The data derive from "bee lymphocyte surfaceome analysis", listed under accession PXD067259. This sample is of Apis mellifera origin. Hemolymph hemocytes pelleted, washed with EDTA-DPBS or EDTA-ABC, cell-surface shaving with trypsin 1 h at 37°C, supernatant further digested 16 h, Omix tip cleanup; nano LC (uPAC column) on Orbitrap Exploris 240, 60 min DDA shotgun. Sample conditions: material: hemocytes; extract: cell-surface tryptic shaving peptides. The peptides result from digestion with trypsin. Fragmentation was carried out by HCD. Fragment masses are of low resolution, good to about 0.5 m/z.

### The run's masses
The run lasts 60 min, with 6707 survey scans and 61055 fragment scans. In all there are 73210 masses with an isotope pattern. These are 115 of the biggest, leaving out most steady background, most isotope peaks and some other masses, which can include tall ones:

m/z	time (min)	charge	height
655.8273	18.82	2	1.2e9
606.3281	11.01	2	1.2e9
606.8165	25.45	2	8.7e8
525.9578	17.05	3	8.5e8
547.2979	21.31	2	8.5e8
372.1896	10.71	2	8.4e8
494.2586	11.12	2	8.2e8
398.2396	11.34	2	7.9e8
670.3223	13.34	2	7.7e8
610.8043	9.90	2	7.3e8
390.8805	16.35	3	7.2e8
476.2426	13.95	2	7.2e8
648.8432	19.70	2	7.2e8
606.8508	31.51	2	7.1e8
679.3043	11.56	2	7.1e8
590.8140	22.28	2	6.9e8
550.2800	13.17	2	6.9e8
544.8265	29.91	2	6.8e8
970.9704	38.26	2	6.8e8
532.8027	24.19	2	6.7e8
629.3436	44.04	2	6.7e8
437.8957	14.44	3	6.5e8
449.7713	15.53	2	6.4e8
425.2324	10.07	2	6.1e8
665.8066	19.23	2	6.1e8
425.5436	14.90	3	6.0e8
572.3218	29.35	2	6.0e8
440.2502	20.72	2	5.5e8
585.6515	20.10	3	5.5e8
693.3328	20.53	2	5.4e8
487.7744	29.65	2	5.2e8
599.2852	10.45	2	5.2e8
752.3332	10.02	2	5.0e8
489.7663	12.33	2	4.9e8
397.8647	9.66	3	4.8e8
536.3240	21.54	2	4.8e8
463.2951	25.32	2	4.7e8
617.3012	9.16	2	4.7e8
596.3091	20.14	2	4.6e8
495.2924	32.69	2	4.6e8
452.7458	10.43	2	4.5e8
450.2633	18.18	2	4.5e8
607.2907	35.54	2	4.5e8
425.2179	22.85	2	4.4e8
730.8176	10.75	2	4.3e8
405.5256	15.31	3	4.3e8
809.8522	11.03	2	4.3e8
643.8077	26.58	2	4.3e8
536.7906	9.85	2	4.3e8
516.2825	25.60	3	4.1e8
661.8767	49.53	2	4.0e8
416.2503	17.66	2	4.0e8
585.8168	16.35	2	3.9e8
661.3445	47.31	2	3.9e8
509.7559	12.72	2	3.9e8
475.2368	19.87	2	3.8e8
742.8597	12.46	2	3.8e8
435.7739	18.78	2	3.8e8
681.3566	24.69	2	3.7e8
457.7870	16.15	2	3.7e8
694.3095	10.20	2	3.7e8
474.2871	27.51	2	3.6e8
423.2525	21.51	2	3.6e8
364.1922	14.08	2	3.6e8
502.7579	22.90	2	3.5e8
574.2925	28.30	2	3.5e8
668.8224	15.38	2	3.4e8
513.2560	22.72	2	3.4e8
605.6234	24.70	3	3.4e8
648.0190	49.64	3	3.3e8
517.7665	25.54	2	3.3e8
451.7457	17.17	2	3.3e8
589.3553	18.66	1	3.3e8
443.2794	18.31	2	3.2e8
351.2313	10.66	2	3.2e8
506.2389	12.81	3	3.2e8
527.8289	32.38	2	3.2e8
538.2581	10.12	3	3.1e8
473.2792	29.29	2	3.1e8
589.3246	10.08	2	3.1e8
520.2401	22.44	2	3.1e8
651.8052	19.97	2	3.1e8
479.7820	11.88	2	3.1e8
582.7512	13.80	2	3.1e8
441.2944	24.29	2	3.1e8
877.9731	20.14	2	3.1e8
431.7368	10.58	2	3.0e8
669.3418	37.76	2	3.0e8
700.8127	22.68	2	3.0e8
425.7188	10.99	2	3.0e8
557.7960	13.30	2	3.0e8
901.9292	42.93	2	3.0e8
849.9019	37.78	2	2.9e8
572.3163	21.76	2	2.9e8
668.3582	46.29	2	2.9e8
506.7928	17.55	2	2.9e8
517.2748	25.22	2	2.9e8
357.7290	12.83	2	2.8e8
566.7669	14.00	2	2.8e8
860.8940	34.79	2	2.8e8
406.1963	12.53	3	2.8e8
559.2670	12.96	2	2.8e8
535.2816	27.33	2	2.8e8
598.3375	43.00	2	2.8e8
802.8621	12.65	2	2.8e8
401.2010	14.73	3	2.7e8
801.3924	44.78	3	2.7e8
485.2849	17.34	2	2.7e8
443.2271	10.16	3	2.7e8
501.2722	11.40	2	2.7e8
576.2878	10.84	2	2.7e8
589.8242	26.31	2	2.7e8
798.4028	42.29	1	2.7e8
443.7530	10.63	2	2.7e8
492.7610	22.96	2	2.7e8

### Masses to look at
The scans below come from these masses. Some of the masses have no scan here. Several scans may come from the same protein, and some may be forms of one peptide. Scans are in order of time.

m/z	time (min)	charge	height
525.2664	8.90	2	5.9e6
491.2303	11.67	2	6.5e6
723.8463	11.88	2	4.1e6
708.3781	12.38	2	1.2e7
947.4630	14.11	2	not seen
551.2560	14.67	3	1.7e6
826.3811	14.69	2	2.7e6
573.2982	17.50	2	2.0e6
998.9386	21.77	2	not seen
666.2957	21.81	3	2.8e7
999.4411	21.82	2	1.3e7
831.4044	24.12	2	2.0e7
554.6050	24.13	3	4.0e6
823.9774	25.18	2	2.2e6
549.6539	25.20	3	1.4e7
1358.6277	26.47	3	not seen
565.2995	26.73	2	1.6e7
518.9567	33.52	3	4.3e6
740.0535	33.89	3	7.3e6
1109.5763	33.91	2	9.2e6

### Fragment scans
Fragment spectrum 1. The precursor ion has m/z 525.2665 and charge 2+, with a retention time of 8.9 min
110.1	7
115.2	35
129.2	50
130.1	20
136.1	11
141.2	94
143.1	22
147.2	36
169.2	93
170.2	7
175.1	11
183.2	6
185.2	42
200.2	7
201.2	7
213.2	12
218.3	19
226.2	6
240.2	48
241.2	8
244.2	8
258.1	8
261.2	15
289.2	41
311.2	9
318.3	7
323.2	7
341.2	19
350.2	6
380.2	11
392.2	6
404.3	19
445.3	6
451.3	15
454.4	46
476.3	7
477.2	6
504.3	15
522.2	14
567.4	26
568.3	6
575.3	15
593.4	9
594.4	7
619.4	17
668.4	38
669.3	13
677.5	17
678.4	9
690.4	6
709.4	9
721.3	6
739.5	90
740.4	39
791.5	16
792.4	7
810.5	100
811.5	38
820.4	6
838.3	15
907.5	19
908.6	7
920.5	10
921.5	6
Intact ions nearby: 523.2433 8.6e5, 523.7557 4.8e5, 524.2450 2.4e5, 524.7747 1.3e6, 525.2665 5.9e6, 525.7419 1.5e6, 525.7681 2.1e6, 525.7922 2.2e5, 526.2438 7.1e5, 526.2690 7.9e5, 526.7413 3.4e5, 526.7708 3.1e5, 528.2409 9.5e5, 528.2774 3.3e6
Candidate: AAPAATYDAAK
Match probability: 99%
From: Zinc finger RNA-binding protein isoform X1 (552046, A0A7M7GMW9)
Matched peaks:
810.5: y8
739.5: y7
129.2: y1-18
240.2: b3
454.4: y9(2+)
289.2: y3
740.4: y7 M+1
811.5: y8 M+1
668.4: y6
147.2: y1
115.2: a2
567.4: y5
143.1: b2
404.3: y4
907.5: y9
218.3: y2
669.3: y6 M+1
136.1: imm(Y)
311.2: b4
908.6: y9 M+1
201.2: y2-17
200.2: y2-18
445.3: y9-18(2+)
568.3: y5 M+1

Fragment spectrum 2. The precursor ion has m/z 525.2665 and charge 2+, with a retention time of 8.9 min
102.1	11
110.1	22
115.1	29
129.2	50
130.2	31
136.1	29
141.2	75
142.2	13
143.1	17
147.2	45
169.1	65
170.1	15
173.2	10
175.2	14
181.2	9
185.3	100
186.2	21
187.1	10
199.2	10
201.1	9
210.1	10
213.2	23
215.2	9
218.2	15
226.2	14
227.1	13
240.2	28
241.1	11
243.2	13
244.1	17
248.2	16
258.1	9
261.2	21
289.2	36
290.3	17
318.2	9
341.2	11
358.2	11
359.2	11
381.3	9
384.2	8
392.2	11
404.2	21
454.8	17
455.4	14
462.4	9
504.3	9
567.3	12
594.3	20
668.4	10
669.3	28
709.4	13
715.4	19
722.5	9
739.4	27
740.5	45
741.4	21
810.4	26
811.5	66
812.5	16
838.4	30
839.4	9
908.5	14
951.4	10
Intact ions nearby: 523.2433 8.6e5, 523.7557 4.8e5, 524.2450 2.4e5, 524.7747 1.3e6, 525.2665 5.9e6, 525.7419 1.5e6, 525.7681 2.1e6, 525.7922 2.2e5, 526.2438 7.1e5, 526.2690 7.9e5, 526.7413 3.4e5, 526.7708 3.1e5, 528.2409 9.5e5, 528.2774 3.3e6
Same precursor as scan 1 and at about the same time. The peaks in common include scan 1's y1, y2, y3, y4, y5, y6, y7 and y8.
Candidate: AAPAATYDAAK
Match probability: 99%
From: Zinc finger RNA-binding protein isoform X1 (552046, A0A7M7GMW9)
Matched peaks:
129.2: y1-18
147.2: y1
289.2: y3
115.1: a2
136.1: imm(Y)
240.2: b3
739.4: y7
810.4: y8
404.2: y4
143.1: b2
218.2: y2
567.3: y5
668.4: y6
201.1: y2-17

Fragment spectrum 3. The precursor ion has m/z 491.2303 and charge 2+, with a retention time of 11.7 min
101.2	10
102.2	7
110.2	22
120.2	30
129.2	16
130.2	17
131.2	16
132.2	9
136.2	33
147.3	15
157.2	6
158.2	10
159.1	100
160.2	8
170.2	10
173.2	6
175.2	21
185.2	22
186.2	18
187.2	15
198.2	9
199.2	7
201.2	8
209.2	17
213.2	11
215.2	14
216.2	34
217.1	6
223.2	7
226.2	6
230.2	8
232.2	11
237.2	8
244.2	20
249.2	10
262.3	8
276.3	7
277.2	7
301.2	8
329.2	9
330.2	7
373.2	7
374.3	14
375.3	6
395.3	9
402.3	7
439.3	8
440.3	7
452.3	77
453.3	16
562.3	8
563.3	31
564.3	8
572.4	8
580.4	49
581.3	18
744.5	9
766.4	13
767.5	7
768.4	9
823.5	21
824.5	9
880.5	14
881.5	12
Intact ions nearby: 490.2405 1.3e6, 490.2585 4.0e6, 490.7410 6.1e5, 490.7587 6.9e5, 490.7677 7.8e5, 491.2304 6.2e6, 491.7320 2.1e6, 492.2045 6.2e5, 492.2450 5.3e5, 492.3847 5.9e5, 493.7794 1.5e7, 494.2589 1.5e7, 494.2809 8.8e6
Candidate: TGGWQGYGR
Match probability: 99%
From: Zinc finger RNA-binding protein isoform X1 (552046, A0A7M7GMW9)
Matched peaks:
452.3: y4
580.4: y5
216.2: b3
136.2: imm(Y)
563.3: y5-17
175.2: y1
823.5: y7
581.3: y5 M+1
453.3: y4 M+1
880.5: y8
374.3: a4
215.2: y2-17
766.4: y6
232.2: y2
158.2: y1-17
198.2: b3-18
824.5: y7 M+1
395.3: y3
564.3: y5-17 M+1
562.3: y5-18
767.5: y6 M+1
402.3: b4
157.2: y1-18

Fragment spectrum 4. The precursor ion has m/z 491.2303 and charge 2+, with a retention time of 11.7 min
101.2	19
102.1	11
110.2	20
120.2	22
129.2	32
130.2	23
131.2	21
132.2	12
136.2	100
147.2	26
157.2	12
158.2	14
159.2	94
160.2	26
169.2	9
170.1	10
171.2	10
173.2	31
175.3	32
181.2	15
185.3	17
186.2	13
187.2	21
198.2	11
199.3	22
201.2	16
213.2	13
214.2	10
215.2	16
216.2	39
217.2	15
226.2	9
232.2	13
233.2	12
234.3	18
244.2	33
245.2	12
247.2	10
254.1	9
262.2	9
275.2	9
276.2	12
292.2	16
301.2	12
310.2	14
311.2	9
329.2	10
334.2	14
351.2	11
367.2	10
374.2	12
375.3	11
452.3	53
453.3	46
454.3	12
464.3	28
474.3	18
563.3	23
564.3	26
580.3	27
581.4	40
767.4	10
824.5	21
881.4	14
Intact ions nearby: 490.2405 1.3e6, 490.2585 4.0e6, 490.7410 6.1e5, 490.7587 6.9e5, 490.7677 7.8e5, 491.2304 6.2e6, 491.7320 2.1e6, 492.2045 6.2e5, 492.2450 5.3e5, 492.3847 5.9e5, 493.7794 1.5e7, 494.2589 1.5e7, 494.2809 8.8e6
Same precursor as scan 3 and at about the same time. Recurring here: scan 3's b3, y1, y2, y4 and y5.
Candidate: TGGWQGYGR
Match probability: 99%
From: Zinc finger RNA-binding protein isoform X1 (552046, A0A7M7GMW9)
Matched peaks:
136.2: imm(Y)
452.3: y4
216.2: b3
175.3: y1
580.3: y5
563.3: y5-17
215.2: y2-17
158.2: y1-17
232.2: y2
157.2: y1-18
198.2: b3-18

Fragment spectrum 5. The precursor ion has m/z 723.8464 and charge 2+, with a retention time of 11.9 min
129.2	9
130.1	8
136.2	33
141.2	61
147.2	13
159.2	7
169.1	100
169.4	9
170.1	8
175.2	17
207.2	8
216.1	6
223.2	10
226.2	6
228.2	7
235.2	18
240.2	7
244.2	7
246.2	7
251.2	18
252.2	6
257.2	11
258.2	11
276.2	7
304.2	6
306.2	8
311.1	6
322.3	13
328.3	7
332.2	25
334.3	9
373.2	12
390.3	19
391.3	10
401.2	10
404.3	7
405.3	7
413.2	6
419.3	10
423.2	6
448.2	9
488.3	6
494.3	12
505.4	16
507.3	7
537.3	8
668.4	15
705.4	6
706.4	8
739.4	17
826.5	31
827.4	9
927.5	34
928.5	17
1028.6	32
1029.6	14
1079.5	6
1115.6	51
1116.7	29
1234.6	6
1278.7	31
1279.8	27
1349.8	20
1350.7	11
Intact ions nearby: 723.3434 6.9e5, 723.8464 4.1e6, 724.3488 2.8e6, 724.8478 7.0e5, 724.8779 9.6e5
Candidate: PAYSTTSAYTGTAR
Match probability: 99%
From: Zinc finger RNA-binding protein isoform X1 (552046, A0A7M7GMW9)
Matched peaks:
169.1: b2
141.2: a2
1115.6: y11
927.5: y9
136.2: imm(Y)
1028.6: y10
1278.7: y12
826.5: y8
1116.7: y11 M+1
1279.8: y12 M+1
332.2: b3
1349.8: y13
928.5: y9 M+1
175.2: y1
739.4: y7
505.4: y5
668.4: y6
1029.6: y10 M+1
1350.7: y13 M+1
401.2: b4-18
419.3: b4
827.4: y8 M+1
228.2: y2-18
404.3: y4
246.2: y2
488.3: y5-17
304.2: a3

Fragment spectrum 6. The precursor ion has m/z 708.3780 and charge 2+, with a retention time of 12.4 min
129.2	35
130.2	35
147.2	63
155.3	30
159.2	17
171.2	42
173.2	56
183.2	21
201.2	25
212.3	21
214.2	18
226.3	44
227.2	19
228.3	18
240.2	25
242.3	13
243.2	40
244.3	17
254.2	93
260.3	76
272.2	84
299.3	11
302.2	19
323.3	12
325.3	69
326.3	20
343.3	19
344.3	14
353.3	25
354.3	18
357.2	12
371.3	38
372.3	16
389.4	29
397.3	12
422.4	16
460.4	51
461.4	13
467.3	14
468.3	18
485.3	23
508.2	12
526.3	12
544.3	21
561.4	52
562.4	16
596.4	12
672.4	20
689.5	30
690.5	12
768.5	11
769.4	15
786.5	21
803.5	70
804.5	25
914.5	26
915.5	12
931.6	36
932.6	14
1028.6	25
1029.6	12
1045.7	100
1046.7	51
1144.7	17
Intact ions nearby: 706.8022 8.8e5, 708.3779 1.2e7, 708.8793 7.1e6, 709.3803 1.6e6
Candidate: LGTVNQNQTAEIK
Match probability: 99%
From: Zinc finger RNA-binding protein isoform X1 (552046, A0A7M7GMW9)
Matched peaks:
1045.7: y9
254.2: b3-18
272.2: b3
260.3: y2
803.5: y7
147.2: y1
561.4: y5
1046.7: y9 M+1
460.4: y4
171.2: b2
371.3: b4
931.6: y8
129.2: y1-18
689.5: y6
389.4: y3
914.5: y8-17
804.5: y7 M+1
1028.6: y9-17
353.3: b4-18
485.3: b5
786.5: y7-17
672.4: y6-17
343.3: a4
468.3: b5-17
1144.7: y10
562.4: y5 M+1
467.3: b5-18
932.6: y8 M+1
461.4: y4 M+1
242.3: y2-18
1029.6: y9-17 M+1
915.5: y8-17 M+1
690.5: y6 M+1
596.4: b6-17

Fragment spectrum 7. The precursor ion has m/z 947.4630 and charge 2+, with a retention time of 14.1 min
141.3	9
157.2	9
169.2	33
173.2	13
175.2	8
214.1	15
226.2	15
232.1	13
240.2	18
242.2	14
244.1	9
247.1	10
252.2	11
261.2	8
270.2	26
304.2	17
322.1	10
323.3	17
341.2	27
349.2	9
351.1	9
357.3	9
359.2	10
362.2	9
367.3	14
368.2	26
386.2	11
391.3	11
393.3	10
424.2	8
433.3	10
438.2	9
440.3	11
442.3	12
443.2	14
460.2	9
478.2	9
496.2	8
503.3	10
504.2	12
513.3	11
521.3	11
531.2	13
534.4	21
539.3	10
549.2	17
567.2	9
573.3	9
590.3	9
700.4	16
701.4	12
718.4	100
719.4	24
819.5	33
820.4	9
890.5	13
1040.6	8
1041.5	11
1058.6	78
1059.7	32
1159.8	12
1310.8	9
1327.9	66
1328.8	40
Candidate: SSGYTAPATPAATPSTATNK
Match probability: 99%
From: Zinc finger RNA-binding protein isoform X1 (552046, A0A7M7GMW9)
Matched peaks:
718.4: y7
1058.6: y11
1327.9: y14
1328.8: y14 M+1
819.5: y8
1059.7: y11 M+1
719.4: y7 M+1
534.4: y5
549.2: b6-18
214.1: b3-18
367.3: a4
890.5: y9
232.1: b3
1159.8: y12
433.3: y4
539.3: a6
157.2: b2-18
362.2: y3
244.1: y2-17
820.4: y8 M+1
567.2: b6
478.2: b5-18
261.2: y2
1040.6: y11-18
496.2: b5
175.2: b2

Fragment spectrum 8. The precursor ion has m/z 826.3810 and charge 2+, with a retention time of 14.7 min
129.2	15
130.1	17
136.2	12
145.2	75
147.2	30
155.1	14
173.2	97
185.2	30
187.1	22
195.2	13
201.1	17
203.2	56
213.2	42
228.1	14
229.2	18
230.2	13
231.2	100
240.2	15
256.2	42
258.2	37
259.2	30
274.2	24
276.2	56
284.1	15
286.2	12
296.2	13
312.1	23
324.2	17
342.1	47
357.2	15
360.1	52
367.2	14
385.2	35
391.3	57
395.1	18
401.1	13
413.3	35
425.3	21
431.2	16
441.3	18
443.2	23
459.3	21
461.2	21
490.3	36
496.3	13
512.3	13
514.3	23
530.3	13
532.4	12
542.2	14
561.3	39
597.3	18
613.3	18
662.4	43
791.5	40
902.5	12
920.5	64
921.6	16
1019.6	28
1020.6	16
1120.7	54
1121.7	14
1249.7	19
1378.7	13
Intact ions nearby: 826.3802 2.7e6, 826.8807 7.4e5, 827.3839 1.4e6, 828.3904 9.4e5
Candidate: TATEETVEETAVDEK
Match probability: 99%
From: Zinc finger RNA-binding protein isoform X1 (552046, A0A7M7GMW9)
Matched peaks:
173.2: b2
145.2: a2
920.5: y8
391.3: y3
276.2: y2
1120.7: y10
662.4: y6
256.2: b3-18
791.5: y7
561.3: y5
258.2: y2-18
490.3: y4
385.2: b4-18
147.2: y1
1019.6: y9
274.2: b3
514.3: b5-18
1249.7: y11
130.1: y1-17
1020.6: y9 M+1
921.6: y8 M+1
129.2: y1-18
1121.7: y10 M+1
155.1: b2-18
1378.7: y12
532.4: b5
902.5: y8-18

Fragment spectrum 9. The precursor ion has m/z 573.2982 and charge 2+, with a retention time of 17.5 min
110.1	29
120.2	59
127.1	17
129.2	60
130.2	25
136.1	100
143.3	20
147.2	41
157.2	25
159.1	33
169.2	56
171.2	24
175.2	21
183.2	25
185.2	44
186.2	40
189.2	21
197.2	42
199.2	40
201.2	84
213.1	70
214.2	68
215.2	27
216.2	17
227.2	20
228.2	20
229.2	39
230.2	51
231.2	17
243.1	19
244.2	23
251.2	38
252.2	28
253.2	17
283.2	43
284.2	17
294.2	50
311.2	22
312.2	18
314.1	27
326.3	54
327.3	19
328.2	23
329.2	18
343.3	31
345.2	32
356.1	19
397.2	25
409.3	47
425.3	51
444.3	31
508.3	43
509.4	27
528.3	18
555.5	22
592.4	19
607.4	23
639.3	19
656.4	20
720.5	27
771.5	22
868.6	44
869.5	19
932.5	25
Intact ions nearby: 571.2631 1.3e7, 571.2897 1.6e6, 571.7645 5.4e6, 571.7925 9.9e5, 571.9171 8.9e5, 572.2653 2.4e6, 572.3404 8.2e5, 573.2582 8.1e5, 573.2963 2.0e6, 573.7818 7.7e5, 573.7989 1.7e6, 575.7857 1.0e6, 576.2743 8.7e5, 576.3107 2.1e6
Candidate: VNPDLVVDM[+15.9949]K
Match probability: 99%
From: Zinc finger RNA-binding protein isoform X1 (552046, A0A7M7GMW9)
Matched peaks:
129.2: y1-18
294.2: y2
409.3: y3
508.3: y4
283.2: a3
197.2: b2-17
147.2: y1
720.5: y6
932.5: y8
607.4: y5
311.2: b3

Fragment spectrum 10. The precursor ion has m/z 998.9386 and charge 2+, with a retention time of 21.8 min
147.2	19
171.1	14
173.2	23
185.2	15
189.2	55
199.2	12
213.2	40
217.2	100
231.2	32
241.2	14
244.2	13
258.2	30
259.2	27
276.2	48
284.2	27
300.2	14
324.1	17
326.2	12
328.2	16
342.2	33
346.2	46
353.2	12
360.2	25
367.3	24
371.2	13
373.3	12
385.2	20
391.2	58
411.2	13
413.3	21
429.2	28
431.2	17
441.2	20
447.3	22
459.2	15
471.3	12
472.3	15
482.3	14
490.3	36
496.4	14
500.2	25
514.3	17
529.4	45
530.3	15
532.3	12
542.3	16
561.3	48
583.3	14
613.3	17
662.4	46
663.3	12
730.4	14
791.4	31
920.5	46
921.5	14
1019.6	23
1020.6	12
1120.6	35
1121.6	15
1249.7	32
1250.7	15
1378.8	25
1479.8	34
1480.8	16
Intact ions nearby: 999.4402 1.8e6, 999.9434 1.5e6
Compared with scan 8, the neutral mass is about 345.12 Da heavier. Recurring here: that scan's y5, y6, y7, y8, y9, y10, y11 and y12.
Candidate: SEETATEETVEETAVDEK
Match probability: 99%
From: Zinc finger RNA-binding protein isoform X1 (552046, A0A7M7GMW9)
Matched peaks:
217.2: b2
391.2: y3
189.2: a2
561.3: y5
276.2: y2
662.4: y6
346.2: b3
920.5: y8
490.3: y4
1120.6: y10
1479.8: y13
1249.7: y11
791.4: y7
258.2: y2-18
429.2: b4-18
1378.8: y12
500.2: b5-18
1019.6: y9
447.3: b4
147.2: y1
1480.8: y13 M+1
328.2: b3-18
472.3: y4-18
1121.6: y10 M+1
1250.7: y11 M+1
730.4: b7-18
921.5: y8 M+1
199.2: b2-18
373.3: y3-18
663.3: y6 M+1
1020.6: y9 M+1

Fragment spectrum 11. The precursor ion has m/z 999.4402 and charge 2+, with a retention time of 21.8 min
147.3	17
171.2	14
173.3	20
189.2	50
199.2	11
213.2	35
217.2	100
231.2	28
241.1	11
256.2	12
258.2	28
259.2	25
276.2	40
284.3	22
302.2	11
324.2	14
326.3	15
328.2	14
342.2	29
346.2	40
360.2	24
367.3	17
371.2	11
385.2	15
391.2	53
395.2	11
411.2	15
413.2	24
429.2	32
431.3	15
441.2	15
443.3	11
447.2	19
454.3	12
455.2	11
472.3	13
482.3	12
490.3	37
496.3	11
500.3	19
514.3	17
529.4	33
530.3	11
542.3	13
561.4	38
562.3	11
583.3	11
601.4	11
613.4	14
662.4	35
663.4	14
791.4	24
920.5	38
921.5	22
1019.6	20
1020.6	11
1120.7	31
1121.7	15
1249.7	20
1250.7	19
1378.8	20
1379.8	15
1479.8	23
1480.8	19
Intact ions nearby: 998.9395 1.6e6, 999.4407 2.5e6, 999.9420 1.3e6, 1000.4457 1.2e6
Candidate: SEETATEETVEETAVDEK with an M+1 precursor
Match probability: 99%
From: Zinc finger RNA-binding protein isoform X1 (552046, A0A7M7GMW9)
Matched peaks:
217.2: b2
391.2: y3
189.2: a2
276.2: y2
346.2: b3
920.5: y8
561.4: y5
490.3: y4
662.4: y6
429.2: b4-18
1120.7: y10
258.2: y2-18
791.4: y7
1479.8: y13
921.5: y8 M+1
1249.7: y11
1019.6: y9
1378.8: y12
447.2: b4
1250.7: y11 M+1
500.3: b5-18
1480.8: y13 M+1
147.3: y1
1121.7: y10 M+1
1379.8: y12 M+1
663.4: y6 M+1
328.2: b3-18
472.3: y4-18
1020.6: y9 M+1
562.3: y5 M+1
601.4: b6-18
199.2: b2-18

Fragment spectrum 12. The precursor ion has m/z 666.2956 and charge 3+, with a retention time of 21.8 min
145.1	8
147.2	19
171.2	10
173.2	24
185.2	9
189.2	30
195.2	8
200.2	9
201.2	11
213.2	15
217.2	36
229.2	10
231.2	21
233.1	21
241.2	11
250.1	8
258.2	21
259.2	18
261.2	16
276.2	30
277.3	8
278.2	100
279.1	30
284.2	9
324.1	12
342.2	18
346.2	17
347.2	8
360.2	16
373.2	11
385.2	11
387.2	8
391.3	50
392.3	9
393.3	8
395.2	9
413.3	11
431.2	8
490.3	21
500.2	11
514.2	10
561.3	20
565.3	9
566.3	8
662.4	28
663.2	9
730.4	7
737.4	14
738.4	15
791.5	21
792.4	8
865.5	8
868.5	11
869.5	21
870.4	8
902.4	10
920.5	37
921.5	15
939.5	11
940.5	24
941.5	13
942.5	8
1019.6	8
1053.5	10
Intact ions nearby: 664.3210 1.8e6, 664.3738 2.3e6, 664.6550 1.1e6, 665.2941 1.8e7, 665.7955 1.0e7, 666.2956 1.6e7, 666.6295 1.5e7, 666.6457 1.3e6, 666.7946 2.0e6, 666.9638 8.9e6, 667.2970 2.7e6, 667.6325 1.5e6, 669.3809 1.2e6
The same neutral mass as scan 10, at another charge and at about the same time. The peaks in common include that scan's y2, y3, y4, y5, y6, y7, y8 and y9.
Candidate: SEETATEETVEETAVDEK
Match probability: 99%
From: Zinc finger RNA-binding protein isoform X1 (552046, A0A7M7GMW9)
Matched peaks:
391.3: y3
920.5: y8
217.2: b2
276.2: y2
189.2: a2
662.4: y6
791.5: y7
258.2: y2-18
490.3: y4
561.3: y5
147.2: y1
346.2: b3
921.5: y8 M+1
373.2: y3-18
500.2: b5-18
902.4: y8-18
392.3: y3 M+1
663.2: y6 M+1
792.4: y7 M+1
1019.6: y9
387.2: y7-18(2+)
730.4: b7-18

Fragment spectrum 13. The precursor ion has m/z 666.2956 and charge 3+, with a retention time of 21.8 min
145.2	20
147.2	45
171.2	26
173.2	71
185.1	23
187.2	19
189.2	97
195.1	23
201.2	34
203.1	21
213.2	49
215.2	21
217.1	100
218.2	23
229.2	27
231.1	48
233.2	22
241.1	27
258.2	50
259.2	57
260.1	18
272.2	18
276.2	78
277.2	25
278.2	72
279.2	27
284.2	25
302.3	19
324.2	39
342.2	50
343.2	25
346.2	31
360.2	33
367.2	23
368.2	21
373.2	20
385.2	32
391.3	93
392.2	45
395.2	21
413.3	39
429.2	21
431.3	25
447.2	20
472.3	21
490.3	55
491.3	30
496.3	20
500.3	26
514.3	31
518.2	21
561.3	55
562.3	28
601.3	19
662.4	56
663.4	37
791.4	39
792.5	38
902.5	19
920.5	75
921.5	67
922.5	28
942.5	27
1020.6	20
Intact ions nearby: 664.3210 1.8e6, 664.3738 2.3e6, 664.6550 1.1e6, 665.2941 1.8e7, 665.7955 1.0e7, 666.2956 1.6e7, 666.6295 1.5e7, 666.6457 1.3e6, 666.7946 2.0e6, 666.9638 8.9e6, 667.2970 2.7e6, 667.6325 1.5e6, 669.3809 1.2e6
The same precursor as scan 12 and at about the same time. Recurring here: that scan's y1, y2, y3, y4, y5, y6, y7 and y8.
Candidate: SEETATEETVEETAVDEK
Match probability: 99%
From: Zinc finger RNA-binding protein isoform X1 (552046, A0A7M7GMW9)
Matched peaks:
217.1: b2
189.2: a2
391.3: y3
276.2: y2
920.5: y8
662.4: y6
561.3: y5
490.3: y4
147.2: y1
791.4: y7
346.2: b3
500.3: b5-18
518.2: b5
429.2: b4-18
472.3: y4-18
447.2: b4
373.2: y3-18
601.3: b6-18
902.5: y8-18

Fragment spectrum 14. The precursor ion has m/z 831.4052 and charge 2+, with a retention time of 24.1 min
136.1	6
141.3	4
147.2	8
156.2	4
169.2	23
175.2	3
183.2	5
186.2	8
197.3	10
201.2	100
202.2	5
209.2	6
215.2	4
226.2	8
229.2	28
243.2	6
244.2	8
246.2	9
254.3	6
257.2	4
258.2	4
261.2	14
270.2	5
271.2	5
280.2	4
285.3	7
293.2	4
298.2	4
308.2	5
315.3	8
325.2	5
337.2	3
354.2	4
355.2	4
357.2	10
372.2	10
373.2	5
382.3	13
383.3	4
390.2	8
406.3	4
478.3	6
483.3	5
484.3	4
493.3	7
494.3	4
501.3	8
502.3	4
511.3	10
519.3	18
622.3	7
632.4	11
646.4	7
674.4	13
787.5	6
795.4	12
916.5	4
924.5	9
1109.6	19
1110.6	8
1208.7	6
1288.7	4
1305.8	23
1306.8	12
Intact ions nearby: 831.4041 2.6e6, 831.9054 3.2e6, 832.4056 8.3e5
Candidate: DIQPVGQEYIEENK
Match probability: 99%
From: Zinc finger RNA-binding protein isoform X1 (552046, A0A7M7GMW9)
Matched peaks:
201.2: a2
229.2: b2
1305.8: y11
1109.6: y9
519.3: y4
261.2: y2
1306.8: y11 M+1
795.4: y6
632.4: y5
372.2: y3-18
357.2: b3
924.5: y7
244.2: y2-17
1110.6: y9 M+1
390.2: y3
501.3: y4-18
147.2: y1
1208.7: y10
136.1: imm(Y)
243.2: y2-18
1288.7: y11-17

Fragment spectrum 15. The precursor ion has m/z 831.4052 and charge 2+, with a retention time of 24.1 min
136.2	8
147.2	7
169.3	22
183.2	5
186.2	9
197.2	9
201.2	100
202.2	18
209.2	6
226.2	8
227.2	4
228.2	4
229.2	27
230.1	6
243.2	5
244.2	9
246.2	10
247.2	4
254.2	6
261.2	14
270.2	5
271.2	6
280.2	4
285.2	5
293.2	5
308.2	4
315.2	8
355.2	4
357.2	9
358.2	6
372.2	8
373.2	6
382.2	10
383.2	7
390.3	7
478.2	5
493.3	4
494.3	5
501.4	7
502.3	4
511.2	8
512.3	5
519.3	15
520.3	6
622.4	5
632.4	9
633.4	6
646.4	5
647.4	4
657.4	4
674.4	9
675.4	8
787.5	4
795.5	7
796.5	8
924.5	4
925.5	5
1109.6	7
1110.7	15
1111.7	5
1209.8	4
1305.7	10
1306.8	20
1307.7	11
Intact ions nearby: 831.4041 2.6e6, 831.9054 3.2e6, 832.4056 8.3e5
Same precursor as scan 14 and at about the same time. Shared peaks include scan 14's y2, y3, y4, y5, y6, y7, y9 and y11.
Candidate: DIQPVGQEYIEENK
Match probability: 99%
From: Zinc finger RNA-binding protein isoform X1 (552046, A0A7M7GMW9)
Matched peaks:
201.2: a2
229.2: b2
519.3: y4
261.2: y2
1305.7: y11
244.2: y2-17
357.2: b3
632.4: y5
136.2: imm(Y)
372.2: y3-18
147.2: y1
795.5: y6
1109.6: y9
501.4: y4-18
390.3: y3
520.3: y4 M+1
243.2: y2-18
924.5: y7

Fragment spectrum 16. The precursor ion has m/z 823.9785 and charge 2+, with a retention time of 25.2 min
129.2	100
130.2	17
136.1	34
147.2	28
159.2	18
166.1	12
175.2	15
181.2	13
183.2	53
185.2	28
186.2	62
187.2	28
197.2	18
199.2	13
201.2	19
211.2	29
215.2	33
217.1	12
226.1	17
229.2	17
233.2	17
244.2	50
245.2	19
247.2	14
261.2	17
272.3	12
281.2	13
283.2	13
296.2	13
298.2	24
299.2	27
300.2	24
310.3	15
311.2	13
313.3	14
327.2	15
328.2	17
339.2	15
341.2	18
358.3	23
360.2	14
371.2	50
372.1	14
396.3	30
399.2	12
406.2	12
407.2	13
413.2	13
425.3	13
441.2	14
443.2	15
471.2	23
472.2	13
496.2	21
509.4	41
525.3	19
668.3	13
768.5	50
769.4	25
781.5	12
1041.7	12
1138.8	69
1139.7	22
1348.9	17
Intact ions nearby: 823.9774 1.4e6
Candidate: LGKPIPSADPTVLNPK
Match probability: 99%
From: Zinc finger RNA-binding protein isoform X1 (552046, A0A7M7GMW9)
Matched peaks:
129.2: y1-18
1138.8: y11
244.2: y2
768.5: y7
509.4: b5
396.3: b4
147.2: y1
299.2: b3
769.4: y7 M+1
358.3: y3
471.2: y4
1139.7: y11 M+1
341.2: y3-17
226.1: y2-18
1348.9: y13
281.2: b3-18
1041.7: y10

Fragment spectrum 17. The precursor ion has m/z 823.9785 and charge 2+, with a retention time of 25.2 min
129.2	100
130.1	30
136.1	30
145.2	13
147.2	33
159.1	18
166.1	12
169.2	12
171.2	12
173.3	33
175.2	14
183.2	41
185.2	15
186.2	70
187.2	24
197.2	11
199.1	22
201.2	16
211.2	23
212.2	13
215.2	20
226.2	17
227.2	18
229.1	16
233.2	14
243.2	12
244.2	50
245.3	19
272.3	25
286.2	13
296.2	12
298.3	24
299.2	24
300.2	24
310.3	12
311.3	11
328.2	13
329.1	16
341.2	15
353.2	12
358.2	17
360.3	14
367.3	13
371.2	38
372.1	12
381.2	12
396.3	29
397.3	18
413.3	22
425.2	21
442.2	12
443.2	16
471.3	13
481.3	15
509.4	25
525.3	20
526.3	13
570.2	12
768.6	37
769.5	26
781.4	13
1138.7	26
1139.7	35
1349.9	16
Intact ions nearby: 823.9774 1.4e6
Same precursor as scan 16 and at about the same time. Shared peaks include scan 16's b4, b5, y1, y2, y3, y4, y7 and y11.
Candidate: LGKPIPSADPTVLNPK
Match probability: 99%
From: Zinc finger RNA-binding protein isoform X1 (552046, A0A7M7GMW9)
Matched peaks:
129.2: y1-18
244.2: y2
768.6: y7
147.2: y1
396.3: b4
1138.7: y11
509.4: b5
227.2: y2-17
358.2: y3
226.2: y2-18
341.2: y3-17
471.3: y4
171.2: b2

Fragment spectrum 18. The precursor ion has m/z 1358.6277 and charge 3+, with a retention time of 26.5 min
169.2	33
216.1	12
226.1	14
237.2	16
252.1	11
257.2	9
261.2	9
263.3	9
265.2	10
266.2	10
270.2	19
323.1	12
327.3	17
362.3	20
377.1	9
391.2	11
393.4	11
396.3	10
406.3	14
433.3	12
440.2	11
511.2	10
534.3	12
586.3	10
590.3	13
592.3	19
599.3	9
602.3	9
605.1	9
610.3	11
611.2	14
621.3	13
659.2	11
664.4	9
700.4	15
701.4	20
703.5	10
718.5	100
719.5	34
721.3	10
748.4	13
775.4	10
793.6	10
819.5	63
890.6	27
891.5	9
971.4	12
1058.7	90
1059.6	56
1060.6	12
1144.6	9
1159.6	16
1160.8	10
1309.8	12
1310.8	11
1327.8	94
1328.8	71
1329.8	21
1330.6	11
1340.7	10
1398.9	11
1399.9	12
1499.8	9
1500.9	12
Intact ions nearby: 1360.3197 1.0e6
Candidate: TYQASSTAYQQSNPTQSATYSSGYTAPATPAATPSTATNK with an M+2 precursor
Match probability: 75%
Other contenders: TYQASSTAYQQSN[+0.9840]PTQSATYSSGYTAPATPAATPSTATNK with an M+1 precursor (5%)
A deamidated peptide is hard to tell from a heavier isotope of the unmodified one.
From: Zinc finger RNA-binding protein isoform X1 (552046, A0A7M7GMW9), if the peptide is right
Matched peaks (first sequence):
718.5: y7
1327.8: y14
1058.7: y11
1328.8: y14 M+1
819.5: y8
1059.6: y11 M+1
719.5: y7 M+1
890.6: y9
362.3: y3
701.4: y7-17
1159.6: y12
237.2: a2
621.3: y6 or b6-17
534.3: y5 or b5-17
433.3: y4
393.4: b3
1398.9: y15
610.3: a6
1160.8: y12 M+1
265.2: b2
721.3: b7-18
261.2: y2
1499.8: y16
891.5: y9 M+1
664.4: y14(2+)

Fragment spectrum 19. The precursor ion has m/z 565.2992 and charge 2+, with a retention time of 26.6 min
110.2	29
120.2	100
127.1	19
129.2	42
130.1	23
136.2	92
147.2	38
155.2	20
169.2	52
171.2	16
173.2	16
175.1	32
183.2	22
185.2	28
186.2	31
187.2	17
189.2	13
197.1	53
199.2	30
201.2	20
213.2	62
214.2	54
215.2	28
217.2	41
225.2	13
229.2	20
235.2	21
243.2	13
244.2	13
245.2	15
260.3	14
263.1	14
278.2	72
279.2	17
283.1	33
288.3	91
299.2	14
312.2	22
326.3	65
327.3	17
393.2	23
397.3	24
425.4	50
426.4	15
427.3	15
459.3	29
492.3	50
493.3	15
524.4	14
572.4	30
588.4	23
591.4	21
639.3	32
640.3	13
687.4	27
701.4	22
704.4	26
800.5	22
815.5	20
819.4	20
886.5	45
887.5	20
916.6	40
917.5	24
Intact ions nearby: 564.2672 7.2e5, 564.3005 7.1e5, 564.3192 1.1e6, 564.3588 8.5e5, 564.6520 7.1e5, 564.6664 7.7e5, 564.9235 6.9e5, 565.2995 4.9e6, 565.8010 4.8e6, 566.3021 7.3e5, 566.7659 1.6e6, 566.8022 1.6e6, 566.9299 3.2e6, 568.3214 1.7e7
Compared with scan 9, the neutral mass is about 16.00 Da lighter. Recurring here: scan 9's y1. Shifted by that mass: scan 9's y2 to 278.2, y3 to 393.2, y4 to 492.3, y5 to 591.4, y6 to 704.4.
Candidate: VNPDLVVDMK
Match probability: 99%
From: Zinc finger RNA-binding protein isoform X1 (552046, A0A7M7GMW9)
Matched peaks:
278.2: y2
197.1: b2-17
492.3: y4
129.2: y1-18
916.6: y8
147.2: y1
283.1: a3
186.2: a2
704.4: y6
917.5: y8 M+1
393.2: y3
591.4: y5
819.4: y7
493.3: y4 M+1
260.3: y2-18

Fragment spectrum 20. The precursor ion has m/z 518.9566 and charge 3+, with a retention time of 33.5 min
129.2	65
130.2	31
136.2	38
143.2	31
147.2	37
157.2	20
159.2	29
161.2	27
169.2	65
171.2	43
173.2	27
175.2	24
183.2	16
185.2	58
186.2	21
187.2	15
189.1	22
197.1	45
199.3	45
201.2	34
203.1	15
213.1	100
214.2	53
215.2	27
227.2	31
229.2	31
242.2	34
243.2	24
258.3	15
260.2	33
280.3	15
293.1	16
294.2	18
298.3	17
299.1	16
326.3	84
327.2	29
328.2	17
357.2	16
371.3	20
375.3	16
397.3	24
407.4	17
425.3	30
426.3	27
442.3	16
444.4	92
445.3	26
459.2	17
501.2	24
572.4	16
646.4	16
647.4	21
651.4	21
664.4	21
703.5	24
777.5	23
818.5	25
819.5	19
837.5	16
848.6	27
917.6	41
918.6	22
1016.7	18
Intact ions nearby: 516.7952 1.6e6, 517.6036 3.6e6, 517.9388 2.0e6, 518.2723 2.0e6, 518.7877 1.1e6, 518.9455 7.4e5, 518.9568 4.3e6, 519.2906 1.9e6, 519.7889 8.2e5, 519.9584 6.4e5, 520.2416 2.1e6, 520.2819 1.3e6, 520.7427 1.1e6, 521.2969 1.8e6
Against scan 19, this peptide measures about 425.26 Da heavier. Shared peaks include that scan's y1. Moved by the same mass: scan 19's y2 to 703.5 (y6 here), y3 to 818.5 (y7 here), y4 to 917.6 (y8 here), y5 to 1016.7 (y9 here).
Candidate: VNPDLVVDMKPSLK
Match probability: 99%
From: Zinc finger RNA-binding protein isoform X1 (552046, A0A7M7GMW9)
Matched peaks:
444.4: y4
129.2: y1-18
197.1: b2-17
917.6: y8
147.2: y1
242.2: y2-18
260.2: y2
445.3: y4 M+1
818.5: y7
703.5: y6
918.6: y8 M+1
294.2: b3-17
1016.7: y9
459.2: y8(2+)
572.4: y5

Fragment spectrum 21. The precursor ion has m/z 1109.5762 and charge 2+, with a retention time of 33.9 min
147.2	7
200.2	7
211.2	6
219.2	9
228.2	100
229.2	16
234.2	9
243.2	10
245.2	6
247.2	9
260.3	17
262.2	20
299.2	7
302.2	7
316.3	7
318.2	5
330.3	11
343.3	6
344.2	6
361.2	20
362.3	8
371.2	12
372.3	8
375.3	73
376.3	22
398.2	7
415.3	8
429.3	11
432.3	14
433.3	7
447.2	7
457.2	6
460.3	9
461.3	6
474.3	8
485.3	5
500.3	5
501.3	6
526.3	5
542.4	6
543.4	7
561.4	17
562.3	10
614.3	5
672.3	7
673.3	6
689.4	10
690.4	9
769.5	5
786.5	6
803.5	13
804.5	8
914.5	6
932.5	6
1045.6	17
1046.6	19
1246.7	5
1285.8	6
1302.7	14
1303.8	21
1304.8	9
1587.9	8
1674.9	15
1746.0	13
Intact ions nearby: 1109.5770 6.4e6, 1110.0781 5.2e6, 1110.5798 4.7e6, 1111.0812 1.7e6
Compared with scan 6, this peptide measures about 802.40 Da heavier. The peaks in common include that scan's y1, y2, y4, y5 and y9.
Candidate: INFVASGNLGTVNQNQTAEIK
Match probability: 99%
From: Zinc finger RNA-binding protein isoform X1 (552046, A0A7M7GMW9)
Matched peaks:
228.2: b2
375.3: b3
376.3: b3 M+1
1046.6: a11
260.3: y2
1045.6: y9
561.4: y5
1302.7: y12
803.5: b8 or y7
371.2: y3-18
243.2: y2-17
689.4: b7 or y6
460.3: y4
474.3: b4
200.2: a2
543.4: y5-18
147.2: y1
211.2: b2-17
1285.8: y12-17
457.2: b4-17
914.5: y8-17
614.3: b6-18

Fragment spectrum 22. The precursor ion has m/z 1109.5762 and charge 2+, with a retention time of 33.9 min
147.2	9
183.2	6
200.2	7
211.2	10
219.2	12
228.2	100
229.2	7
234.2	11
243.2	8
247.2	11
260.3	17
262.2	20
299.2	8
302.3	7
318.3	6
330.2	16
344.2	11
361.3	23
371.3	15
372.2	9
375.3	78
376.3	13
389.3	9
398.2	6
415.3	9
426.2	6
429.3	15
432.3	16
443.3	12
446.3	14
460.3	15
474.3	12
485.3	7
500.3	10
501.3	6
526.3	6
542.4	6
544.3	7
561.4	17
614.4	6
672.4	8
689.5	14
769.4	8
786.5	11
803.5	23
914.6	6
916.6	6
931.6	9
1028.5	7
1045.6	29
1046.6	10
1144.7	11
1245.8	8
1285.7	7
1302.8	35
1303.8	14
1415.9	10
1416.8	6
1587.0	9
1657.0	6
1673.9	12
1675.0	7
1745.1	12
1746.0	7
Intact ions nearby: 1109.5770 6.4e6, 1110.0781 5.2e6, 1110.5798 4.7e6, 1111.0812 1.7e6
The same precursor as scan 21 and at about the same time. Recurring here: that scan's b3, b4, y1, y2, y4, y5, y9 and y12.
Candidate: INFVASGNLGTVNQNQTAEIK
Match probability: 99%
From: Zinc finger RNA-binding protein isoform X1 (552046, A0A7M7GMW9)
Matched peaks:
228.2: b2
375.3: b3
1302.8: y12
1045.6: y9
803.5: b8 or y7
260.3: y2
561.4: y5
371.3: y3-18
460.3: y4
1303.8: y12 M+1
446.3: a4
689.5: b7 or y6
376.3: b3 M+1
1745.1: y17
474.3: b4
443.3: y4-17
1673.9: y16
786.5: b8-17 or y7-17
1144.7: y10
211.2: b2-17
1415.9: y13 or b14
1046.6: y9 M+1
147.2: y1
1587.0: y15
389.3: y3
931.6: y8
243.2: y2-17
1245.8: y11
200.2: a2
1285.7: y12-17
544.3: y5-17
1746.0: y17 M+1
1028.5: y9-17
1675.0: y16 M+1
916.6: b9
614.4: b6-18
1657.0: y16-17
914.6: y8-17

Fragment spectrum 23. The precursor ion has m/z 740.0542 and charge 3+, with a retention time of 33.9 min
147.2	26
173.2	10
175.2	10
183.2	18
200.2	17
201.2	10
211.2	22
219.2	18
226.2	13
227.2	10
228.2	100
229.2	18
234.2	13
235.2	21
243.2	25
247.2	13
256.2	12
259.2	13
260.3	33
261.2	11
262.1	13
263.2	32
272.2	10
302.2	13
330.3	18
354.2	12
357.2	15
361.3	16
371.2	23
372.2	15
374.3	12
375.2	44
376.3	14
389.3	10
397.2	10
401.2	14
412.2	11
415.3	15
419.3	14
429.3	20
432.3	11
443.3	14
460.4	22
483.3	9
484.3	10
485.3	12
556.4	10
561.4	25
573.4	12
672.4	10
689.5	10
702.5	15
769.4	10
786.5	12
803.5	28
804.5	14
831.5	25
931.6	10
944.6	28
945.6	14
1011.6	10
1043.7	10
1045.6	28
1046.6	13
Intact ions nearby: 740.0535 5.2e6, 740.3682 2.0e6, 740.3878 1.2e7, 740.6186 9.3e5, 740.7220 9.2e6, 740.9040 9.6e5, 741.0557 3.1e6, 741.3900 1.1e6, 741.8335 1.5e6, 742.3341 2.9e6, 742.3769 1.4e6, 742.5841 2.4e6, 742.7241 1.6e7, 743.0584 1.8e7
The same neutral mass as scan 21, in a different charge state and at about the same time. Shared peaks include scan 21's b2, b3, y1, y2, y4, y5 and y9.
Candidate: INFVASGNLGTVNQNQTAEIK
Match probability: 99%
From: Zinc finger RNA-binding protein isoform X1 (552046, A0A7M7GMW9)
Matched peaks:
228.2: b2
375.2: b3
260.3: y2
803.5: y7 or b8
1045.6: y9
147.2: y1
561.4: y5
211.2: b2-17
460.4: y4
200.2: a2
376.3: b3 M+1
1046.6: y9 M+1
786.5: b8-17 or y7-17
672.4: b7-17 or y6-17
689.5: y6
389.3: y3
931.6: y8

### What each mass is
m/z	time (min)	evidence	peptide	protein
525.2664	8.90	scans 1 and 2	AAPAATYDAAK	Zinc finger RNA-binding protein isoform X1 (A0A7M7GMW9)
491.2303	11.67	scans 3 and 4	TGGWQGYGR	Zinc finger RNA-binding protein isoform X1 (A0A7M7GMW9)
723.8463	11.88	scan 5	PAYSTTSAYTGTAR	Zinc finger RNA-binding protein isoform X1 (A0A7M7GMW9)
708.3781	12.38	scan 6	LGTVNQNQTAEIK	Zinc finger RNA-binding protein isoform X1 (A0A7M7GMW9)
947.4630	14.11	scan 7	SSGYTAPATPAATPSTATNK	Zinc finger RNA-binding protein isoform X1 (A0A7M7GMW9)
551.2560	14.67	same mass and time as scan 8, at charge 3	TATEETVEETAVDEK	Zinc finger RNA-binding protein isoform X1 (A0A7M7GMW9)
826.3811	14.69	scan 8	TATEETVEETAVDEK	Zinc finger RNA-binding protein isoform X1 (A0A7M7GMW9)
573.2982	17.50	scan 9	VNPDLVVDM[+15.9949]K	Zinc finger RNA-binding protein isoform X1 (A0A7M7GMW9)
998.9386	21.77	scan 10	SEETATEETVEETAVDEK	Zinc finger RNA-binding protein isoform X1 (A0A7M7GMW9)
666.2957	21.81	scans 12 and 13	SEETATEETVEETAVDEK	Zinc finger RNA-binding protein isoform X1 (A0A7M7GMW9)
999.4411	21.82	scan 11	SEETATEETVEETAVDEK with an M+1 precursor	Zinc finger RNA-binding protein isoform X1 (A0A7M7GMW9)
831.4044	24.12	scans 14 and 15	DIQPVGQEYIEENK	Zinc finger RNA-binding protein isoform X1 (A0A7M7GMW9)
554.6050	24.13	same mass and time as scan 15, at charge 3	DIQPVGQEYIEENK	Zinc finger RNA-binding protein isoform X1 (A0A7M7GMW9)
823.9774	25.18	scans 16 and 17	LGKPIPSADPTVLNPK	Zinc finger RNA-binding protein isoform X1 (A0A7M7GMW9)
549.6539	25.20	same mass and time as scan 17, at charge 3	LGKPIPSADPTVLNPK	Zinc finger RNA-binding protein isoform X1 (A0A7M7GMW9)
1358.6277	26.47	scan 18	TYQASSTAYQQSNPTQSATYSSGYTAPATPAATPSTATNK with an M+2 precursor (uncertain)	Zinc finger RNA-binding protein isoform X1 (A0A7M7GMW9), if the peptide is right
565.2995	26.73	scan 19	VNPDLVVDMK	Zinc finger RNA-binding protein isoform X1 (A0A7M7GMW9)
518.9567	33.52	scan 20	VNPDLVVDMKPSLK	Zinc finger RNA-binding protein isoform X1 (A0A7M7GMW9)
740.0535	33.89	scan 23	INFVASGNLGTVNQNQTAEIK	Zinc finger RNA-binding protein isoform X1 (A0A7M7GMW9)
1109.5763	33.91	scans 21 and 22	INFVASGNLGTVNQNQTAEIK	Zinc finger RNA-binding protein isoform X1 (A0A7M7GMW9)

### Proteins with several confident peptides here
- Scans 1, 2, 3, 4, 5, 6, 7, 8, 9, 10, 11, 12, 13, 14, 15, 16, 17, 19, 20, 21, 22 and 23: 12 peptides of Zinc finger RNA-binding protein isoform X1 (552046, A0A7M7GMW9). These scans cover residues 89-99, 124-137, 167-186, 221-229, 334-349, 370-422 and 463-476 of its 997 residues. Scan 18 may belong here too.